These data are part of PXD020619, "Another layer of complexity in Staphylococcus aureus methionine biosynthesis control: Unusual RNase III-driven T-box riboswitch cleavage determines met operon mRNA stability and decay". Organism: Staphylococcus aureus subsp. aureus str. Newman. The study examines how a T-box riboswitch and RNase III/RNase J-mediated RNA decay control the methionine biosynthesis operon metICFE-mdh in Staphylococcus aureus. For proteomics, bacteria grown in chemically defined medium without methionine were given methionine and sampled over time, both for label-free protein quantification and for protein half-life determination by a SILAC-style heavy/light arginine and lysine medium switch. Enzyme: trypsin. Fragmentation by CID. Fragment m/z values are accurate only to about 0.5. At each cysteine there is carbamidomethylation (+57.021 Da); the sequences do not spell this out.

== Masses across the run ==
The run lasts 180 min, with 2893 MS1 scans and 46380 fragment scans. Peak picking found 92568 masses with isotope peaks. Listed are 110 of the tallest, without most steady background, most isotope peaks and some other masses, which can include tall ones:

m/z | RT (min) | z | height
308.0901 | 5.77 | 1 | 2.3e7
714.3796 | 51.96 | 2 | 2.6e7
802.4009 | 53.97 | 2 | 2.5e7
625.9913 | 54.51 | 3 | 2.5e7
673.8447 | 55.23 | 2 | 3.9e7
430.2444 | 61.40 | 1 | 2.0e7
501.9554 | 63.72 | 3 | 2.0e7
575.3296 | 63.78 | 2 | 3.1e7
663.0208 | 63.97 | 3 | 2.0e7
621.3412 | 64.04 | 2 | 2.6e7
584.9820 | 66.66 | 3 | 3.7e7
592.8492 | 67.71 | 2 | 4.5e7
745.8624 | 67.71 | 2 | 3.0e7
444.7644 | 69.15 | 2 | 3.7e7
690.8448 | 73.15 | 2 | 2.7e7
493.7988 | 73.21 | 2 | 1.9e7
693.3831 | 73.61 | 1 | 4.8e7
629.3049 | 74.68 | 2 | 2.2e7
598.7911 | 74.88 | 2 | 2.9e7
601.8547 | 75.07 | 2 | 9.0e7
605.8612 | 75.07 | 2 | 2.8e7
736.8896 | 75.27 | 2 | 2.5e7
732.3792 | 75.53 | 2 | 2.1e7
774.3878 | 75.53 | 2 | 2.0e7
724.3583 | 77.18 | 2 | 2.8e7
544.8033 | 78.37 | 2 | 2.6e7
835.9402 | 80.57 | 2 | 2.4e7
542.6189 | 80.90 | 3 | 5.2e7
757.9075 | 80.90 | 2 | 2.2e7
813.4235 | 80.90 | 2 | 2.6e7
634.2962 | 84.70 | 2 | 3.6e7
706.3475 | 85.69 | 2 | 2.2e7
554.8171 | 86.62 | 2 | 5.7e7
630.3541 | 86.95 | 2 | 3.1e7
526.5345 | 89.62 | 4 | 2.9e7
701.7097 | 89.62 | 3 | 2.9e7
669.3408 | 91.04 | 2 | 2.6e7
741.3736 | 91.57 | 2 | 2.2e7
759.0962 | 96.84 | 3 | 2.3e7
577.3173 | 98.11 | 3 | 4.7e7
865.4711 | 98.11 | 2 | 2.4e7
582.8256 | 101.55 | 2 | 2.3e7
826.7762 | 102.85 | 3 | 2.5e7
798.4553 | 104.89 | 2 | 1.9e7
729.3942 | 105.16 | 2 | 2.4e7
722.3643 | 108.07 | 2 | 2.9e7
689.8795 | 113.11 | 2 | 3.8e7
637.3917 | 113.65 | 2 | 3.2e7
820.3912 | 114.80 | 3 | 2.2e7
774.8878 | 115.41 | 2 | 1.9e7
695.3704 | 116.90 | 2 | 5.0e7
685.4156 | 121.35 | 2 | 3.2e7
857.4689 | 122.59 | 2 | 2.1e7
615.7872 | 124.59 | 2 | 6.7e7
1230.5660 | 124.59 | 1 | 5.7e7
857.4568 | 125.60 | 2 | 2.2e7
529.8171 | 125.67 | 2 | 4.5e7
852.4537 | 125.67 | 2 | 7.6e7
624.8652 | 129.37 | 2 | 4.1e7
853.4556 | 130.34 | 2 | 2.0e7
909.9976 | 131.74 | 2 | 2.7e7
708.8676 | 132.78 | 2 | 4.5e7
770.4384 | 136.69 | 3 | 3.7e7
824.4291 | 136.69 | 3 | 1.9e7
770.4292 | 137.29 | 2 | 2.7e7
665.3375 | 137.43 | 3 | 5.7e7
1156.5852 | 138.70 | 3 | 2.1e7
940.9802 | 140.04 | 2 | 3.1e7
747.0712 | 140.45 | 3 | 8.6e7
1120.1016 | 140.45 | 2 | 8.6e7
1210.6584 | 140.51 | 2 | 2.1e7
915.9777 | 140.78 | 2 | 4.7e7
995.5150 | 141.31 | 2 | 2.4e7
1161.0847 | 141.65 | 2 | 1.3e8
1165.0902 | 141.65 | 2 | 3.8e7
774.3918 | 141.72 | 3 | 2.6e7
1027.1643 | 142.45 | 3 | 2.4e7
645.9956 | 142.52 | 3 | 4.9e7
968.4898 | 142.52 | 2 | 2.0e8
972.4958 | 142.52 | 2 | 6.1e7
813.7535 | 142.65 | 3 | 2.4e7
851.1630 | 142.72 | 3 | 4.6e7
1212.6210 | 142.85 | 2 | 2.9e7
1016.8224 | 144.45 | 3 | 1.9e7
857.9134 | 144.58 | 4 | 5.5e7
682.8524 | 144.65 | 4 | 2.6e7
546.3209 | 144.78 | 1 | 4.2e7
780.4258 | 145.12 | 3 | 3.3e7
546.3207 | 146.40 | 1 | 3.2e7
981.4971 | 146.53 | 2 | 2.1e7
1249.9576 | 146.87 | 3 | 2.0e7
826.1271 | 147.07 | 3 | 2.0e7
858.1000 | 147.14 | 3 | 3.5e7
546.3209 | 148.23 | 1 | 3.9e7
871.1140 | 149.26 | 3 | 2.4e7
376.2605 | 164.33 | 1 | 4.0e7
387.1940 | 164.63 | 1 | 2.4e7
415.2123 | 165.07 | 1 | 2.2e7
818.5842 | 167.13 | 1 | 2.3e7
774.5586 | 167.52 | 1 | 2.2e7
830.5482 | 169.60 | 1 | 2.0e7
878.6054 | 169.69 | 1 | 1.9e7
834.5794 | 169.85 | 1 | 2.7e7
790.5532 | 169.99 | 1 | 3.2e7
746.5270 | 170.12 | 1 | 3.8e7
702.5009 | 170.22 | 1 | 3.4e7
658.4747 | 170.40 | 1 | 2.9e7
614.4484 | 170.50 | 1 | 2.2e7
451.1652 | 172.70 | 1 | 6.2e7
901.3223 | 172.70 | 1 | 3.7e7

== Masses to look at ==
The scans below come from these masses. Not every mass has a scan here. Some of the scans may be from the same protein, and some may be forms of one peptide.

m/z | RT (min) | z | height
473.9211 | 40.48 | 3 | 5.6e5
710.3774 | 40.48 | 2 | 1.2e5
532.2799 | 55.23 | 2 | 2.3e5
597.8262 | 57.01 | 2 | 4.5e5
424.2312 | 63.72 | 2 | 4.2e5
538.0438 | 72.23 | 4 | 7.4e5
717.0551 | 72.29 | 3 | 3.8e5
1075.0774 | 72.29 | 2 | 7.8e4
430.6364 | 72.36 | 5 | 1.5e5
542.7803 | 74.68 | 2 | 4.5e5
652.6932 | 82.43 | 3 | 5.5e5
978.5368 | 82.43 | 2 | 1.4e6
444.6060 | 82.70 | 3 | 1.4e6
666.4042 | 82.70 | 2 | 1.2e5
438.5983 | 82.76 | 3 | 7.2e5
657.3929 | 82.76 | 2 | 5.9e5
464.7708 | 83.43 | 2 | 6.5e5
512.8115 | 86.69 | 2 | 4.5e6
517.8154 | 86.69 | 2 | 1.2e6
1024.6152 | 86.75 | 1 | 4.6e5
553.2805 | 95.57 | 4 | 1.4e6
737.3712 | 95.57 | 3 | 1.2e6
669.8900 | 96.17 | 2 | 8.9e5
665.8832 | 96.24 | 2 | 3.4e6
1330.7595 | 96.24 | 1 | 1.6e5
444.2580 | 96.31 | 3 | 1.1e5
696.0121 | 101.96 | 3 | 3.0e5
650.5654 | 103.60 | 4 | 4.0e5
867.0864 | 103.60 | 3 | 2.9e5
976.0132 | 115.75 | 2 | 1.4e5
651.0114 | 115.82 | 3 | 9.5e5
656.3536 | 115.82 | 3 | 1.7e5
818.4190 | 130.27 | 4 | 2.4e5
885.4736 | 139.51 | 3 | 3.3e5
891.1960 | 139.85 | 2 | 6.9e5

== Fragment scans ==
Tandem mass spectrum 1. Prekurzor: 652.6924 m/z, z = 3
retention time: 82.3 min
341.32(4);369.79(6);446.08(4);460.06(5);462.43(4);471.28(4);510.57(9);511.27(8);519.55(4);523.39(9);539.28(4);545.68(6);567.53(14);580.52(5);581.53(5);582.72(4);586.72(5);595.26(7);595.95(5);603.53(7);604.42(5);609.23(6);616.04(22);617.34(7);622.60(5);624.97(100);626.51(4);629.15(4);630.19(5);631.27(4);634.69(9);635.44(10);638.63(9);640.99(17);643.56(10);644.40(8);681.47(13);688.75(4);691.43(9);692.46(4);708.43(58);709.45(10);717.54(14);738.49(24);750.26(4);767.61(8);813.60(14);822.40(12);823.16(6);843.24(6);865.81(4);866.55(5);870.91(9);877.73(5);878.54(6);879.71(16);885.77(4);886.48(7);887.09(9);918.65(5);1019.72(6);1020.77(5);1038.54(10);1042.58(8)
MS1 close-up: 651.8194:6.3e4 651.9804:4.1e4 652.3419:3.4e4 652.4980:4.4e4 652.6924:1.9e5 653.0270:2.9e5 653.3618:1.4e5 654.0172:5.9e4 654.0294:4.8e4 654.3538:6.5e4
Annotation:
471.28: y4
681.47: y6
738.49: y7
866.55: y8
462.43: y9²⁺
1038.54: y10
624.97: y12²⁺
717.54: y14²⁺
822.40: y16²⁺
879.71: y17²⁺
523.39: b5
580.52: b6
708.43: b7
918.65: b9
638.63: b13²⁺
567.53: y11-H2O²⁺
616.04: y12-H2O²⁺
813.60: y16-H2O²⁺
691.43: b7-NH3
692.46: b7-NH3+i
709.45: b7+i
First choice: VVNPLGQPIDGQGPINTTK(+8) (near certain, 99%)
Protein: ATP synthase subunit alpha (atpA, A6QIU9)

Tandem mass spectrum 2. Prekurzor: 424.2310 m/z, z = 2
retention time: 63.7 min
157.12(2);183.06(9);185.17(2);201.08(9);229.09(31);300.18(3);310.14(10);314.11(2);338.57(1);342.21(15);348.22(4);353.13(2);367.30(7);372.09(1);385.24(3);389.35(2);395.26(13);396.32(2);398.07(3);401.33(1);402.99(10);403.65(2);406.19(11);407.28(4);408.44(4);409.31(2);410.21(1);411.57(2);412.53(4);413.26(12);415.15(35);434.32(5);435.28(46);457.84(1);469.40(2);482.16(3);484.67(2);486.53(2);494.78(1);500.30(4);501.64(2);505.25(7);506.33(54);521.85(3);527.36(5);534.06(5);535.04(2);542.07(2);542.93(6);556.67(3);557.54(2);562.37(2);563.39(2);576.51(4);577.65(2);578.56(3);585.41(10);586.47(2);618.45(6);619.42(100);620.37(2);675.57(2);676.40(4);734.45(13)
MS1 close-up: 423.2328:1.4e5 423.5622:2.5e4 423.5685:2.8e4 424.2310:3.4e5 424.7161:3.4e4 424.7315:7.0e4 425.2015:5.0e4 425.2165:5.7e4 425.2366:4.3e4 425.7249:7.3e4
Annotation:
348.22: y2
435.28: y3
506.33: y4
619.42: y5
310.14: y5²⁺
734.45: y6
229.09: b2
342.21: b3
413.26: b4
500.30: b5
395.26: b4-H2O
201.08: a2
415.15: prec-H2O²⁺
396.32: b4-H2O+i
620.37: y5+i
First choice: LDLASYR(+10) (near certain, 99%)
Protein: ATP synthase subunit alpha (atpA, A6QIU9)

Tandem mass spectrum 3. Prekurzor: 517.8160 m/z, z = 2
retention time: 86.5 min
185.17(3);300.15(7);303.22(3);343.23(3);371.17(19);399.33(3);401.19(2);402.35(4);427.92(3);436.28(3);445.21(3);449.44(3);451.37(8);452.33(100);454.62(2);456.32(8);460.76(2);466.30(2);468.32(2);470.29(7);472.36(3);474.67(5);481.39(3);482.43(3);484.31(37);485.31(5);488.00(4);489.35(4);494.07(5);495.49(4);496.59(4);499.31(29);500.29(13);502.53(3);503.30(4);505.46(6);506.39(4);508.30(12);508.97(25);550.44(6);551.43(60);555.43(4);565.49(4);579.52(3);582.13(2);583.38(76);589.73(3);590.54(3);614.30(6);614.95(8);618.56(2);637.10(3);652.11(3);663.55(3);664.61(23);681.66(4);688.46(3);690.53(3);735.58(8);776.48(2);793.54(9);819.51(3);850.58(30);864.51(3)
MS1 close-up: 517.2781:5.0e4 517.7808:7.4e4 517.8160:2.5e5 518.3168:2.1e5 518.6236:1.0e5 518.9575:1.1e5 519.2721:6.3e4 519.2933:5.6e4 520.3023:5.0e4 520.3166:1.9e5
Annotation:
452.33: y4
551.43: y5
664.61: y6
735.58: y7
300.15: b3
371.17: b4
484.31: b5
583.38: b6
793.54: b8
466.30: b5-H2O
343.23: a4
456.32: a5
555.43: a6
850.58: y8 or b9
508.97: prec-H2O²⁺
485.31: b5+i
First choice: AIDALVPIGR(+10) (near certain, 99%)
Protein: ATP synthase subunit alpha (atpA, A6QIU9)

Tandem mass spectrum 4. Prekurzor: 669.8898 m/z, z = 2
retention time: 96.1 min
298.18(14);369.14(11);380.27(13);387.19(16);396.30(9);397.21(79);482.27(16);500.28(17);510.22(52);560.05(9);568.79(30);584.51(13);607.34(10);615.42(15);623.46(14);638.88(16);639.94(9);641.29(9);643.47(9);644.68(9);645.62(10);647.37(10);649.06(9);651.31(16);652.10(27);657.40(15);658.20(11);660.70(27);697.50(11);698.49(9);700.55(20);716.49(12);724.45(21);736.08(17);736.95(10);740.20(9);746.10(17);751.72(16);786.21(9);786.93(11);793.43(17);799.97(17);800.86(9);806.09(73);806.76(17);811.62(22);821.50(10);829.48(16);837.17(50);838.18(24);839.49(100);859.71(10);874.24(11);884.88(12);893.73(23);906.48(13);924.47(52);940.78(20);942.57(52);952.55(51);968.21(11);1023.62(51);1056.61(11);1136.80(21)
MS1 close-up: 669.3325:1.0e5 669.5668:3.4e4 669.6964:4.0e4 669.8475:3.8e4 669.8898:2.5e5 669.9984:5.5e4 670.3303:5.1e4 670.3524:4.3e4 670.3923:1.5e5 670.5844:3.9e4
Annotation:
397.21: y3
510.22: y4
623.46: y5
724.45: y6
839.49: y7
952.55: y8
1023.62: y9
1136.80: y10
568.79: y10²⁺
387.19: b4
500.28: b5
615.42: b6
716.49: b7
829.48: b8
942.57: b9
1056.61: b10
821.50: y7-H2O
298.18: b3-H2O
369.14: b4-H2O
482.27: b5-H2O
924.47: b9-H2O
First choice: TTIAIDTILNQK(+8) (near certain, 99%)
Protein: ATP synthase subunit alpha (atpA, A6QIU9)

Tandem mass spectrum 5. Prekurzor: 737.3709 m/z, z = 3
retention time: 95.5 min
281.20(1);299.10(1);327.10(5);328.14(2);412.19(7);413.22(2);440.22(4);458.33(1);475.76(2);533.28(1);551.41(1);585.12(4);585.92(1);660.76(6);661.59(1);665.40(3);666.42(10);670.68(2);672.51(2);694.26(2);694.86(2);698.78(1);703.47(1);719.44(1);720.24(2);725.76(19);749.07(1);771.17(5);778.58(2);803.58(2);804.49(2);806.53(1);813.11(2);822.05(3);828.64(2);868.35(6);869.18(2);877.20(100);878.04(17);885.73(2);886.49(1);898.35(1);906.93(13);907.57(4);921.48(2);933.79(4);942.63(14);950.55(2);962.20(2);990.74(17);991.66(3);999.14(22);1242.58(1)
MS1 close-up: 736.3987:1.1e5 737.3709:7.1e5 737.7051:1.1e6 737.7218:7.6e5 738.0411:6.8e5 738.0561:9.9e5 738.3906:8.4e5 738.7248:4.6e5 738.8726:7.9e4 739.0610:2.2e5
Annotation:
665.40: y5
778.58: y6
475.76: y8²⁺
771.17: y13²⁺
877.20: y15²⁺
585.12: y15³⁺
933.79: y16²⁺
990.74: y18²⁺
660.76: y18³⁺
327.10: b4-H2O
440.22: b5-H2O
672.51: b13-H2O²⁺
First choice: ETGGLPDAEKFDTAINEFKK (near certain, 99%)
Protein: ATP synthase subunit alpha (atpA, A6QIU9)

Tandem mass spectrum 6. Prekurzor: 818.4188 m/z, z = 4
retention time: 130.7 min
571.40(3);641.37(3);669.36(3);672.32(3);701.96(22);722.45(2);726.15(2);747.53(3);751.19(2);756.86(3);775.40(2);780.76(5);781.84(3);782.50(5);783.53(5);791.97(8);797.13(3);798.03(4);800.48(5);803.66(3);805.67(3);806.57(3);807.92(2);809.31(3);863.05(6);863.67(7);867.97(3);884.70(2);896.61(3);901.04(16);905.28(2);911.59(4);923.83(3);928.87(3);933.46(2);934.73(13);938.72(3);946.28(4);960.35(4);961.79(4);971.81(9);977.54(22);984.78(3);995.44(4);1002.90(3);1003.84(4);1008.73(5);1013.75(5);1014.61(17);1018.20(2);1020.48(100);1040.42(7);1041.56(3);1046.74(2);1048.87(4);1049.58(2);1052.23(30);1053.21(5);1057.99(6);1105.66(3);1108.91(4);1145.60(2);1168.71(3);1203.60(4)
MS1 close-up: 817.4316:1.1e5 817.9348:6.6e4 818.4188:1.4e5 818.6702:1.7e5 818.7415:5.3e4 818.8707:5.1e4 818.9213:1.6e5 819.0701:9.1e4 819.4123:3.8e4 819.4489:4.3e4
Annotation:
1052.23: y18²⁺
701.96: y18³⁺
901.04: y23³⁺
934.73: y24³⁺
977.54: y25³⁺
1020.48: y26³⁺
571.40: b5
1168.71: b10
971.81: b17²⁺ or y25-NH3³⁺
1014.61: y26-H2O³⁺ or y26-NH3³⁺
First choice: VIEQTINEKLPDDFQTAEFLLEHGQLDK (near certain, 99%)
Protein: Acetyl-coenzyme A carboxylase carboxyl transferase subunit beta (accD, A6QHN5)

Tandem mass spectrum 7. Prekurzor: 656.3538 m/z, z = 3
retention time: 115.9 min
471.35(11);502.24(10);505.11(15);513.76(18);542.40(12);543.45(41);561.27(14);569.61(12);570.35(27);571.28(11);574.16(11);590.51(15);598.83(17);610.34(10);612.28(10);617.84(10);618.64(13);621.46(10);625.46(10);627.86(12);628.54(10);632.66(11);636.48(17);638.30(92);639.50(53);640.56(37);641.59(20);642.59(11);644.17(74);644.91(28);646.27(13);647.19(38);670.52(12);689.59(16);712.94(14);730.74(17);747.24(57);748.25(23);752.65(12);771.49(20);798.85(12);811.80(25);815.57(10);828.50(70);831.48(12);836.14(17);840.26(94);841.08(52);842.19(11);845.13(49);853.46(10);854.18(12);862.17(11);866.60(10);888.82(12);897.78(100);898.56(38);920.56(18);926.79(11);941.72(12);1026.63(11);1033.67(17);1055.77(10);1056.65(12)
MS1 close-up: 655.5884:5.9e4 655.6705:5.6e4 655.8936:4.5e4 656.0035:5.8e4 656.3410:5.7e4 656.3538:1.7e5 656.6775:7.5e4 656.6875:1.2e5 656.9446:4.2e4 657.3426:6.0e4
Annotation:
543.45: y5
771.49: y7
828.50: y8
941.72: y9
471.35: y9²⁺
1056.65: y10
610.34: y11²⁺
1026.63: b8
513.76: b8²⁺
570.35: b9²⁺
598.83: b10²⁺
712.94: b12²⁺
First choice: QK(+8)LQELYDLGIDPFGSK(+8) (likely, 75%)
Protein: Lysine--tRNA ligase (lysS, P67609), if the peptide is right

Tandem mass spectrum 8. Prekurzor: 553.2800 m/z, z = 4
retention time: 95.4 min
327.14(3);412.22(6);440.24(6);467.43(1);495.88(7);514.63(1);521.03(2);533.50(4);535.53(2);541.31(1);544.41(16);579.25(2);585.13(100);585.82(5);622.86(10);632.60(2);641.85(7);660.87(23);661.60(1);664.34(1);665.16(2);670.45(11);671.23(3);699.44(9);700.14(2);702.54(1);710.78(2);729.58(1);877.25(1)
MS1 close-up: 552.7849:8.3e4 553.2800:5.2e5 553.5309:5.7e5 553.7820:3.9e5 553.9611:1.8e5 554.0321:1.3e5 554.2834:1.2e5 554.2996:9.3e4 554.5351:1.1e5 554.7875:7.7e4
Annotation:
585.13: y15³⁺
622.86: y16³⁺
641.85: y17³⁺
660.87: y18³⁺
670.45: b7
327.14: b4-H2O
440.24: b5-H2O
First choice: ETGGLPDAEKFDTAINEFKK (very likely, 90%)
Protein: ATP synthase subunit alpha (atpA, A6QIU9)

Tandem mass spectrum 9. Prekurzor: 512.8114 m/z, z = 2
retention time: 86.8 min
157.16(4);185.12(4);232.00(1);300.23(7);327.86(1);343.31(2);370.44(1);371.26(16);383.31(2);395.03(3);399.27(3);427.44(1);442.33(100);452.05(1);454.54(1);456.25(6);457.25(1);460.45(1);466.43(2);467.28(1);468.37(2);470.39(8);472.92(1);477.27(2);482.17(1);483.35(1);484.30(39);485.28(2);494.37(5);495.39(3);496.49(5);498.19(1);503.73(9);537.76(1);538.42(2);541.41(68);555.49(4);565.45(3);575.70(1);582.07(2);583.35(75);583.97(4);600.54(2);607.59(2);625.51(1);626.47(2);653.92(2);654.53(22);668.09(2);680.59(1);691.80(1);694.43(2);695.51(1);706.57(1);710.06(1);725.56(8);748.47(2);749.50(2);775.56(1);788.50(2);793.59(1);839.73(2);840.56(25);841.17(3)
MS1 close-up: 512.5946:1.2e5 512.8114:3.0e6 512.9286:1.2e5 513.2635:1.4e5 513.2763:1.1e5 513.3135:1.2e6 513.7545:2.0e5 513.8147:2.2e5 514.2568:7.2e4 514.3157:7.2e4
Relative to scan 3, the neutral mass is about 10.01 Da lighter. Shared peaks include that scan's b3, b4, b5 and b6. Moved by the same mass: that scan's y4 to 442.33, y5 to 541.41, y6 to 654.53, y7 to 725.56.
Annotation:
442.33: y4
541.41: y5
654.53: y6
725.56: y7
840.56: y8
185.12: b2
300.23: b3
371.26: b4
484.30: b5
583.35: b6
466.43: b5-H2O
565.45: b6-H2O
343.31: a4
456.25: a5
555.49: a6
503.73: prec-H2O²⁺
485.28: b5+i
First choice: AIDALVPIGR (near certain, 99%)
Protein: ATP synthase subunit alpha (atpA, A6QIU9)

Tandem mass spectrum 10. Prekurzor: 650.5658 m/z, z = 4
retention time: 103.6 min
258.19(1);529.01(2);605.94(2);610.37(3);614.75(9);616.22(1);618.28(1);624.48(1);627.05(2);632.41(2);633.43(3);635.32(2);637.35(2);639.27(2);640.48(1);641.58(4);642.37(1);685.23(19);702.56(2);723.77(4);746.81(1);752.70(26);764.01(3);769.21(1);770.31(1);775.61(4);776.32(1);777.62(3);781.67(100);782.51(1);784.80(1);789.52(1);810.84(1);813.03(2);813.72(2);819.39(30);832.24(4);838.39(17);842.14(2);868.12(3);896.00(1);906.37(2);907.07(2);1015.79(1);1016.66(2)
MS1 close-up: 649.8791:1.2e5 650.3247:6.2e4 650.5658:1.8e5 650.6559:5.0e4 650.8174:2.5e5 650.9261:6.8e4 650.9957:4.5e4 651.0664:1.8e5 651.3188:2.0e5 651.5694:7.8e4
Annotation:
627.05: y10²⁺
777.62: y12²⁺
842.14: y13²⁺
685.23: y16³⁺
752.70: y18³⁺
781.67: y19³⁺
819.39: y20³⁺
838.39: y21³⁺
First choice: SGLSSDLKEEWDQYSKEELVEK (near certain, 99%)
Protein: Lysine--tRNA ligase (lysS, P67609)

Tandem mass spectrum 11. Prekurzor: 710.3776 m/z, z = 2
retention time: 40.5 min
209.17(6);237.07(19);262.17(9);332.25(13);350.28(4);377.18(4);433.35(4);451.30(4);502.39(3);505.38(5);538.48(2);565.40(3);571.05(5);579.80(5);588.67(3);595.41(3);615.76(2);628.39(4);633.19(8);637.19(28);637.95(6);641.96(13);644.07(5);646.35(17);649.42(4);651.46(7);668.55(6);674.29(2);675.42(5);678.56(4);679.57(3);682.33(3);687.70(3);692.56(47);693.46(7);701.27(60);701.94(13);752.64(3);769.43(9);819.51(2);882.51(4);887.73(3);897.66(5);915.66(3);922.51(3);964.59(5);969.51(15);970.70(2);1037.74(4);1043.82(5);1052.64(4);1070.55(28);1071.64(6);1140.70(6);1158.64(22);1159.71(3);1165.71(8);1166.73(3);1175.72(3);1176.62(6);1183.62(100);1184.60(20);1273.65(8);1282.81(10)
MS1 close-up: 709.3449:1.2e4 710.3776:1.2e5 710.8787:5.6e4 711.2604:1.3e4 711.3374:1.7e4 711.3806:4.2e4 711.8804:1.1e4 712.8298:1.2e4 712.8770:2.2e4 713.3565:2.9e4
Annotation:
262.17: y2
377.18: y3
505.38: y4
769.43: y6
882.51: y7
969.51: y8
1070.55: y9
1183.62: y10
1282.81: y11
641.96: y11²⁺
237.07: b2
350.28: b3
451.30: b4
651.46: b6
915.66: b8
1158.64: b10
1273.65: b11
1052.64: y9-H2O
1165.71: y10-H2O
332.25: b3-H2O
433.35: b4-H2O
1140.70: b10-H2O
209.17: a2
701.27: prec-H2O²⁺
970.70: y8+i
1071.64: y9+i
1159.71: b10+i
1166.73: y10-H2O+i
1184.60: y10+i
First choice: HVLTSITYKDDK (near certain, 99%)
Protein: Uncharacterized protein (NWMN_2356, A0A0H3KIQ0)

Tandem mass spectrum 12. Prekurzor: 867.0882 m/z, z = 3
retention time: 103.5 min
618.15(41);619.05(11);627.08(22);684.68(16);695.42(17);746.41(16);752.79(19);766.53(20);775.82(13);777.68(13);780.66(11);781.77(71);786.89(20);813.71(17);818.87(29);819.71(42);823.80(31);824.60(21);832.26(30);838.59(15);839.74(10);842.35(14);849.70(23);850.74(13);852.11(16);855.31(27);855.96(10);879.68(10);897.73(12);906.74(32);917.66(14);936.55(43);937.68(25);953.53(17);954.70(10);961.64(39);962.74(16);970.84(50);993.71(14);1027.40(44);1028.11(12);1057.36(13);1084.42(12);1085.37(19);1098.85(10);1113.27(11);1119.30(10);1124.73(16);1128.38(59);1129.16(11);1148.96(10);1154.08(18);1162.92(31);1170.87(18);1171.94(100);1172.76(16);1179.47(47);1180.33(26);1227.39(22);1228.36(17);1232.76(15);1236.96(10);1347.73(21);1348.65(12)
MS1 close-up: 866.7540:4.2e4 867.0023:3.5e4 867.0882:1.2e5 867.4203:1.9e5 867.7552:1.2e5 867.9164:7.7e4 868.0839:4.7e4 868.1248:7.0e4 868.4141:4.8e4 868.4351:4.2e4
Annotation:
746.41: y6
961.64: y8
1124.73: y9
684.68: y11²⁺
777.68: y12²⁺
906.74: y14²⁺
970.84: y15²⁺
1027.40: y16²⁺
1128.38: y18²⁺
1171.94: y19²⁺
781.77: y19³⁺
1232.76: b11
1347.73: b12
1113.27: b19²⁺
1162.92: b20²⁺
1227.39: b21²⁺
962.74: y8+i
1348.65: b12+i
First choice: SGLSSDLKEEWDQYSKEELVEK (near certain, 99%)
Protein: Lysine--tRNA ligase (lysS, P67609)

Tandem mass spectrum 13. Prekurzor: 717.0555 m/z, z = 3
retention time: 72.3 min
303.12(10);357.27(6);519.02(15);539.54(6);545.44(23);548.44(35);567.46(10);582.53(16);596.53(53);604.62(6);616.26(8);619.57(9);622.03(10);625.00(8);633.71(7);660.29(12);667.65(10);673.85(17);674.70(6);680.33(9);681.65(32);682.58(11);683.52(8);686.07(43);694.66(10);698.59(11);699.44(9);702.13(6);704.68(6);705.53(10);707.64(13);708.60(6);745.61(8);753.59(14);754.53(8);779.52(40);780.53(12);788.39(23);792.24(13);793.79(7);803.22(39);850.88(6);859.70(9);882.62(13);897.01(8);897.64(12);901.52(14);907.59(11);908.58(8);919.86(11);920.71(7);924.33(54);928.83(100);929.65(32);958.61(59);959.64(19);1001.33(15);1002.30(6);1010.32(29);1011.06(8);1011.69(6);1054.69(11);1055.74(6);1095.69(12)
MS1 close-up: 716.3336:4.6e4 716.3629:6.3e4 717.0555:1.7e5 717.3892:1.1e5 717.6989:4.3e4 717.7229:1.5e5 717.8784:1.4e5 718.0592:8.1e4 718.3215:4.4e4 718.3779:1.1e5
Annotation:
303.12: y2
545.44: y4
660.29: y5
788.39: y6
901.52: y7
958.61: y8
1095.69: y9
548.44: y9²⁺
622.03: y10²⁺
686.07: y11²⁺
792.24: y13²⁺
897.01: y15²⁺
357.27: b3
567.46: b5
779.52: b7
907.59: b8
1054.69: b9
596.53: b10²⁺
625.00: b11²⁺
681.65: b12²⁺
745.61: b13²⁺
803.22: b14²⁺
859.70: b15²⁺
924.33: b16²⁺
519.02: b9-H2O²⁺
780.53: b7+i
908.58: b8+i
959.64: y8+i
1055.74: b9+i
First choice: SLRPLPDKFHGLQDIEQR (near certain, 99%)
Protein: Lysine--tRNA ligase (lysS, P67609)

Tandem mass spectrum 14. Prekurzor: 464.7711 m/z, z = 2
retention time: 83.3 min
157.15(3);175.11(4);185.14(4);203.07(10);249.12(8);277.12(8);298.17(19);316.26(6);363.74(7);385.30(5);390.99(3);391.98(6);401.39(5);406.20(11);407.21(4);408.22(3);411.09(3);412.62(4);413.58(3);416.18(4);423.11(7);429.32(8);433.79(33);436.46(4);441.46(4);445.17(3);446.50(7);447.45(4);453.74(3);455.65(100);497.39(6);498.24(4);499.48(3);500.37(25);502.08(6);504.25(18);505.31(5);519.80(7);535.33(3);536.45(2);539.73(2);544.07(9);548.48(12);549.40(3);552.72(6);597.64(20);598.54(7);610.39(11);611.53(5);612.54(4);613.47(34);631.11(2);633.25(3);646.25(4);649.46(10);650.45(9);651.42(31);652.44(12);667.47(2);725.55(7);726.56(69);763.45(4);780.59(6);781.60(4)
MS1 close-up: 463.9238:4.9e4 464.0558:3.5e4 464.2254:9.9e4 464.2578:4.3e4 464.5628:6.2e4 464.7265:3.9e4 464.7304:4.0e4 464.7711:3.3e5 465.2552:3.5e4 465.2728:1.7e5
Annotation: nothing assigned
First choice: unassigned

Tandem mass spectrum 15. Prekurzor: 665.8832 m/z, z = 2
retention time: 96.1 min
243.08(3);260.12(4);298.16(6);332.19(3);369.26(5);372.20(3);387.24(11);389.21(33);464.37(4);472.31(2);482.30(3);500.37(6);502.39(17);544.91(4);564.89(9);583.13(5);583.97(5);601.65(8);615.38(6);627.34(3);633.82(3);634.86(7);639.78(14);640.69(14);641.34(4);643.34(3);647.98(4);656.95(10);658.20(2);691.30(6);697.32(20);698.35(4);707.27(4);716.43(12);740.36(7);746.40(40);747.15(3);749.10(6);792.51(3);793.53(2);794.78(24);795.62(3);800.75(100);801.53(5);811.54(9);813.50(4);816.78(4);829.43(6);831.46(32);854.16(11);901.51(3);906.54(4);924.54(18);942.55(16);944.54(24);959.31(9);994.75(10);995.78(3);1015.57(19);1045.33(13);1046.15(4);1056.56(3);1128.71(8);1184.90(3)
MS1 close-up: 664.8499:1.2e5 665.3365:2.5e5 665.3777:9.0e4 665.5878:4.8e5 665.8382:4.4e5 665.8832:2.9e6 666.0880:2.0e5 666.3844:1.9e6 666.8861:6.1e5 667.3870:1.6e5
Compared with scan 4, this peptide measures about 8.01 Da lighter. Shared peaks include that scan's b4, b5, b8, b9 and b10. Shifted by that mass: scan 4's y3 to 389.21, y4 to 502.39, y7 to 831.46, y8 to 944.54, y9 to 1015.57.
Annotation:
389.21: y3
502.39: y4
831.46: y7
944.54: y8
1015.57: y9
1128.71: y10
564.89: y10²⁺
387.24: b4
500.37: b5
829.43: b8
942.55: b9
1056.56: b10
372.20: y3-NH3
813.50: y7-H2O
298.16: b3-H2O
369.26: b4-H2O
482.30: b5-H2O
811.54: b8-H2O
924.54: b9-H2O
472.31: a5
716.43: y6 or b7
656.95: prec-H2O²⁺
First choice: TTIAIDTILNQK (near certain, 99%)
Protein: ATP synthase subunit alpha (atpA, A6QIU9)

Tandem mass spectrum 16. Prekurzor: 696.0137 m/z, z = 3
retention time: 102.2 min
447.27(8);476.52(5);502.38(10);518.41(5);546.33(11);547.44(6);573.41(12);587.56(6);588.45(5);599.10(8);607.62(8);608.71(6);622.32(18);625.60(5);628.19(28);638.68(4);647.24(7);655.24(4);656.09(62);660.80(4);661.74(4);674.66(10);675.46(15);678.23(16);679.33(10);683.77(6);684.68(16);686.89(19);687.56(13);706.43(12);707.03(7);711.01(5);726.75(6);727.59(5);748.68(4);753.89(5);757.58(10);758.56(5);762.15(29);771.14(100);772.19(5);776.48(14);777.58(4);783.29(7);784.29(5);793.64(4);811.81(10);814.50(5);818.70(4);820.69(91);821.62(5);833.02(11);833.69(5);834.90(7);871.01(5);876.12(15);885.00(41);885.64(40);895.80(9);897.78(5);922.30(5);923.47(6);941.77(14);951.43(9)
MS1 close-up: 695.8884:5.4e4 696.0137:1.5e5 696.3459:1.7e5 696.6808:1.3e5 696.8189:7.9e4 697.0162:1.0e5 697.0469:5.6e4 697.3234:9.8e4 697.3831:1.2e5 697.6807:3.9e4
Annotation:
502.38: y6
573.41: y7
814.50: y9
656.09: y13²⁺
706.43: y14²⁺
771.14: y15²⁺
820.69: y16²⁺
885.00: y17²⁺
941.77: y18²⁺
447.27: b4
546.33: b5
675.46: b6
776.48: b7
757.58: b13²⁺
885.64: b17²⁺
762.15: y15-H2O²⁺
876.12: y17-H2O²⁺
777.58: b7+i
First choice: GFLEVETPMMHQIAGGAAAR (near certain, 99%)
Protein: Lysine--tRNA ligase (lysS, P67609)

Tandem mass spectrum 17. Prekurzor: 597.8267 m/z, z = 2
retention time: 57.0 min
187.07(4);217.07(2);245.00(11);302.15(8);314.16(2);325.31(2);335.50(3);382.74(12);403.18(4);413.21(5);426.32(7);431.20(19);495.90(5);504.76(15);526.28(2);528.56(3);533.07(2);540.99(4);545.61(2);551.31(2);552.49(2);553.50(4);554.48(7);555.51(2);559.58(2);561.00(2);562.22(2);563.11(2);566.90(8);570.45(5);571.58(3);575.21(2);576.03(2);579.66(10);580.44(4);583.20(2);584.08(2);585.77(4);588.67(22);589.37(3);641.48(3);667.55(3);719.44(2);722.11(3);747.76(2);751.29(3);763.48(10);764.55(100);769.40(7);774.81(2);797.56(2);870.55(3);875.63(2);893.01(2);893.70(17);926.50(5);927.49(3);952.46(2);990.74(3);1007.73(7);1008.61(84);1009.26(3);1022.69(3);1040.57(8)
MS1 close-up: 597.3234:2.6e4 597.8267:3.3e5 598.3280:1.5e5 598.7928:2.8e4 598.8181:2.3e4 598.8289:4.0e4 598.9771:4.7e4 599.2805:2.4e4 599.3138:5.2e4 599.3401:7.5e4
Annotation:
325.31: y3
426.32: y4
667.55: y6
764.55: y7
382.74: y7²⁺
893.70: y8
1008.61: y9
504.76: y9²⁺
187.07: b2
302.15: b3
431.20: b4
641.48: b6
769.40: b7
870.55: b8
927.49: b9
1040.57: b10
413.21: b4-H2O
1022.69: b10-H2O
403.18: a4
588.67: prec-H2O²⁺
First choice: SVDEPLQTGIK(+8) (near certain, 99%)
Protein: ATP synthase subunit alpha (atpA, A6QIU9)

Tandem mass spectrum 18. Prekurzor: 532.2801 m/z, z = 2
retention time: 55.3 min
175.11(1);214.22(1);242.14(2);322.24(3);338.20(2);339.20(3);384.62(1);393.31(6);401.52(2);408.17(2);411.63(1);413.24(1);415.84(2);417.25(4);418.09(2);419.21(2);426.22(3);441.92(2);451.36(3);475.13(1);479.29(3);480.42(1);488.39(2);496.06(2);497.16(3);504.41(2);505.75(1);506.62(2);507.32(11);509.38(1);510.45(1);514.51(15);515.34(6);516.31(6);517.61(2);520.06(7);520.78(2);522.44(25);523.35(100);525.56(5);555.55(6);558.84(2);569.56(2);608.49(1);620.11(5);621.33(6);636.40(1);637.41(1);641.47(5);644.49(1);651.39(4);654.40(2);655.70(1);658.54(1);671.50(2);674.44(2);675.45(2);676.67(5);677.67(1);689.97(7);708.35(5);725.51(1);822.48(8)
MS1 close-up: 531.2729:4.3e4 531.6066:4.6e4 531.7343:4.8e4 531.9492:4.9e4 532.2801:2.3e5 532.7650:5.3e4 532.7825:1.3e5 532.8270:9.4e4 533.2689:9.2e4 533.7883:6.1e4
Annotation:
322.24: y2
393.31: y3
522.44: y4
621.33: y5
708.35: y6
822.48: y7
339.20: b3-NH3
426.22: b4-NH3
523.35: prec-H2O²⁺
First choice: QLNSVEAFR (near certain, 99%)
Protein: Thioredoxin domain-containing protein (NWMN_2435, A0A0H3KF56)

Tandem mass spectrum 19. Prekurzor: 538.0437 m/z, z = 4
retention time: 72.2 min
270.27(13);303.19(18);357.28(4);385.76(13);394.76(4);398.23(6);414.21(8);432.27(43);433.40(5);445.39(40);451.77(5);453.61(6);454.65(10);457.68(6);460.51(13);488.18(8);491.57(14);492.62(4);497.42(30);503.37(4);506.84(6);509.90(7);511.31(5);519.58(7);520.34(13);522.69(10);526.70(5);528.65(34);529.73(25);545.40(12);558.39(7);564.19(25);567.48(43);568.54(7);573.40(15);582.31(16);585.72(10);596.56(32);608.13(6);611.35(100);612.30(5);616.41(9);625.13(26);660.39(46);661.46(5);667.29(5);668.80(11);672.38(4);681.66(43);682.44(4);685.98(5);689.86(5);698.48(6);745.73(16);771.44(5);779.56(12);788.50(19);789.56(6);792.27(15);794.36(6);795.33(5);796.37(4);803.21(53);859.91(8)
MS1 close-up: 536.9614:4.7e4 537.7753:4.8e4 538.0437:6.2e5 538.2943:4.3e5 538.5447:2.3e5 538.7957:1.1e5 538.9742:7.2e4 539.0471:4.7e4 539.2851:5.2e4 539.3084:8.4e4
Same neutral mass as scan 13, in a different charge state and at about the same time. Recurring here: that scan's b13²⁺, b14²⁺, y2, y4, y5, y6, y11²⁺ and y13²⁺.
Annotation:
303.19: y2
432.27: y3
545.40: y4
660.39: y5
788.50: y6
685.98: y11²⁺
792.27: y13²⁺
528.65: y13³⁺
357.28: b3
567.48: b5
779.56: b7
596.56: b10²⁺
625.13: b11²⁺
681.66: b12²⁺
745.73: b13²⁺
497.42: b13³⁺
803.21: b14²⁺
573.40: b15³⁺
771.44: y6-NH3
454.65: b8²⁺ or b12³⁺
433.40: y3+i
568.54: b5+i
661.46: y5+i
789.56: y6+i
First choice: SLRPLPDKFHGLQDIEQR (near certain, 99%)
Protein: Lysine--tRNA ligase (lysS, P67609)

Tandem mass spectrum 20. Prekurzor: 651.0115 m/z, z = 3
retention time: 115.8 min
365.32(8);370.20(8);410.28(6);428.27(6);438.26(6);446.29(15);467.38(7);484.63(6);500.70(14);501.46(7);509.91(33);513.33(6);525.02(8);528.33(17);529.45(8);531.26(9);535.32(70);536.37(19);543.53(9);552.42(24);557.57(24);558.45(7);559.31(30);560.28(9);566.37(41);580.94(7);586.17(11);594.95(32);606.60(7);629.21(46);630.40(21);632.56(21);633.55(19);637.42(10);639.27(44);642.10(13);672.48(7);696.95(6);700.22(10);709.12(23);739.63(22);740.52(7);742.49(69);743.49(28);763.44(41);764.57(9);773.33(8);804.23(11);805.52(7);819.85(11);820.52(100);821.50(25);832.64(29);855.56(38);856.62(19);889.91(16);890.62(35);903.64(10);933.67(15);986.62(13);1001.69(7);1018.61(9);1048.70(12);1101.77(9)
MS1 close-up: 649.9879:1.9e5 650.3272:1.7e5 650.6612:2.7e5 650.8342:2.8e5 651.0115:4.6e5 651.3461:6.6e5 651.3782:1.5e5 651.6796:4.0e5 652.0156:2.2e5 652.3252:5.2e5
Annotation:
438.26: y4
535.32: y5
763.44: y7
820.52: y8
933.67: y9
467.38: y9²⁺
1048.70: y10
525.02: y10²⁺
606.60: y11²⁺
370.20: b3
1018.61: b8
509.91: b8²⁺
566.37: b9²⁺
594.95: b10²⁺
709.12: b12²⁺
557.57: b9-H2O²⁺
536.37: y5+i
764.57: y7+i
821.50: y8+i
First choice: QKLQELYDLGIDPFGSK (near certain, 99%)
Protein: Lysine--tRNA ligase (lysS, P67609)

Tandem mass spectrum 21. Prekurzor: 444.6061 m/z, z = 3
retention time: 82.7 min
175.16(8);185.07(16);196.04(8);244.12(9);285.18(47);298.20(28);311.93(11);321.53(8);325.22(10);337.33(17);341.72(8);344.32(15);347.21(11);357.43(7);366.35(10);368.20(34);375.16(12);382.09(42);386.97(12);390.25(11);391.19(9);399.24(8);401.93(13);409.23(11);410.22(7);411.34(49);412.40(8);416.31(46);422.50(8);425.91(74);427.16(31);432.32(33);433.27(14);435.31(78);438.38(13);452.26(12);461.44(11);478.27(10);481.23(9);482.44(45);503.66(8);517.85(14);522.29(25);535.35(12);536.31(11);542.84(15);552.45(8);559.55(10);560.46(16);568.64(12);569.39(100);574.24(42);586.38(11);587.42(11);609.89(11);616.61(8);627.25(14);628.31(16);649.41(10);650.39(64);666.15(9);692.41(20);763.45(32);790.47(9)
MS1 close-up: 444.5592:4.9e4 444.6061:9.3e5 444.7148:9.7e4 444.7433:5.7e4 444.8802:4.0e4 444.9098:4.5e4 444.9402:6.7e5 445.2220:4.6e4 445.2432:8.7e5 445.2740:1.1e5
Annotation:
298.20: y2
411.34: y3
482.44: y4
569.39: y5
285.18: y5²⁺
341.72: y6²⁺
650.39: b6
763.45: b7
382.09: b7²⁺
425.91: b8²⁺
461.44: b9²⁺
517.85: b10²⁺
185.07: y1 or b2
574.24: y10²⁺ or b11²⁺
412.40: y3+i
First choice: AIK(+8)AEEISALLR(+10) (near certain, 99%)
Protein: ATP synthase subunit alpha (atpA, A6QIU9)

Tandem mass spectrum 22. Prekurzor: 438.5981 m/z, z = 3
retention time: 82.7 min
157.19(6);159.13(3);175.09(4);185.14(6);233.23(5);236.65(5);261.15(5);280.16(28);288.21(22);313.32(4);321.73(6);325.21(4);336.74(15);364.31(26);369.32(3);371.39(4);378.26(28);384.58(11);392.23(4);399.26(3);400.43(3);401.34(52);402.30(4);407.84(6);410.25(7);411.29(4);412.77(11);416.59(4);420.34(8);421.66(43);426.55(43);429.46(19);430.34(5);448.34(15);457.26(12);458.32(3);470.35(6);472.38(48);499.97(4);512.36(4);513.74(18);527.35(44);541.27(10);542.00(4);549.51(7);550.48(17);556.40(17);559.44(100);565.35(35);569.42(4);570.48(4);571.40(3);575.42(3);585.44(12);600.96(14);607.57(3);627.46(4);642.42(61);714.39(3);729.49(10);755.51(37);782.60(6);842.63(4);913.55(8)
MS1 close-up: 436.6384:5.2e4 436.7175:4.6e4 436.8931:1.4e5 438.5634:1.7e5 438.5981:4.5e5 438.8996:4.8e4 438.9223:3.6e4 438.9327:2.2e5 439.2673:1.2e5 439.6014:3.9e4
Annotation:
175.09: y1
288.21: y2
401.34: y3
472.38: y4
559.44: y5
280.16: y5²⁺
336.74: y6²⁺
565.35: y10²⁺
185.14: b2
313.32: b3
642.42: b6
321.73: b6²⁺
755.51: b7
378.26: b7²⁺
842.63: b8
421.66: b8²⁺
913.55: b9
513.74: b10²⁺
570.48: b11²⁺
556.40: y10-H2O²⁺
412.77: b8-H2O²⁺
448.34: b9-H2O²⁺
402.30: y3+i
First choice: AIKAEEISALLR (near certain, 99%)
Protein: ATP synthase subunit alpha (atpA, A6QIU9)

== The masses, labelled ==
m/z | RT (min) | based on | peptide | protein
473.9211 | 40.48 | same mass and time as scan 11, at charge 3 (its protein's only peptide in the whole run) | HVLTSITYKDDK | Uncharacterized protein (A0A0H3KIQ0) (rests on one peptide)
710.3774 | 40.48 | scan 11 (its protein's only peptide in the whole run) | HVLTSITYKDDK | Uncharacterized protein (A0A0H3KIQ0) (rests on one peptide)
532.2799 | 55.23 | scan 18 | QLNSVEAFR | Thioredoxin domain-containing protein (A0A0H3KF56)
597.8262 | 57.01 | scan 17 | SVDEPLQTGIK(+8) | atpA
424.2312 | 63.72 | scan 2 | LDLASYR(+10) | atpA
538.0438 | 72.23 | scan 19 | SLRPLPDKFHGLQDIEQR | lysS
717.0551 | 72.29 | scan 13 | SLRPLPDKFHGLQDIEQR | lysS
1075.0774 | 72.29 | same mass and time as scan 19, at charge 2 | SLRPLPDKFHGLQDIEQR | lysS
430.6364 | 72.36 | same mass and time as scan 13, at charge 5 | SLRPLPDKFHGLQDIEQR | lysS
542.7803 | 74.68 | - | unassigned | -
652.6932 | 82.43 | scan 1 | VVNPLGQPIDGQGPINTTK(+8) | atpA
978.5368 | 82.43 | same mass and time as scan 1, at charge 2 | VVNPLGQPIDGQGPINTTK(+8) | atpA
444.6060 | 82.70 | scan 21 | AIK(+8)AEEISALLR(+10) | atpA
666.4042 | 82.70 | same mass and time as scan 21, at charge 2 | AIK(+8)AEEISALLR(+10) | atpA
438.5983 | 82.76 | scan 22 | AIKAEEISALLR | atpA
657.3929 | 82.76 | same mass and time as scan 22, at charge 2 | AIKAEEISALLR | atpA
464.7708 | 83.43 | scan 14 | unassigned | -
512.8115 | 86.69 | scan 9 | AIDALVPIGR | atpA
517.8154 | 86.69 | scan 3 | AIDALVPIGR(+10) | atpA
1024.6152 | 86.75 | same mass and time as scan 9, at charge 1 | AIDALVPIGR | atpA
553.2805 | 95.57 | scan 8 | ETGGLPDAEKFDTAINEFKK | atpA
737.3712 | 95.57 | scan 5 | ETGGLPDAEKFDTAINEFKK | atpA
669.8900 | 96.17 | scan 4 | TTIAIDTILNQK(+8) | atpA
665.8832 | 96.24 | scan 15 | TTIAIDTILNQK | atpA
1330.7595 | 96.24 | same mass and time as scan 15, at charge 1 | TTIAIDTILNQK | atpA
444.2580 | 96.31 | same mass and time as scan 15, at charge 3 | TTIAIDTILNQK | atpA
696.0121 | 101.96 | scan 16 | GFLEVETPMMHQIAGGAAAR | lysS
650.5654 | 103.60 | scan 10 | SGLSSDLKEEWDQYSKEELVEK | lysS
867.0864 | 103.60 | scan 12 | SGLSSDLKEEWDQYSKEELVEK | lysS
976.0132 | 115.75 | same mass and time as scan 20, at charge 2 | QKLQELYDLGIDPFGSK | lysS
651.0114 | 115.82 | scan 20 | QKLQELYDLGIDPFGSK | lysS
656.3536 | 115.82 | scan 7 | QK(+8)LQELYDLGIDPFGSK(+8) (uncertain) | lysS, if the peptide is right
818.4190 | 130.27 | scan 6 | VIEQTINEKLPDDFQTAEFLLEHGQLDK | accD
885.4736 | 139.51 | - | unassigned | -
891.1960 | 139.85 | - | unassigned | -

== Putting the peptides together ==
- Scans 1, 2, 3, 4, 5, 8, 9, 15, 17, 21 and 22: 7 peptides of ATP synthase subunit alpha (atpA, A6QIU9). These scans cover residues 2-13, 107-125, 141-161, 176-187, 384-390 and 477-496 of its 502 residues.
- Scans 10, 12, 13, 16, 19 and 20: 4 peptides of Lysine--tRNA ligase (lysS, P67609). These scans cover residues 14-30, 34-55, 141-158 and 194-213 of its 495 residues. Scan 7 may belong here too.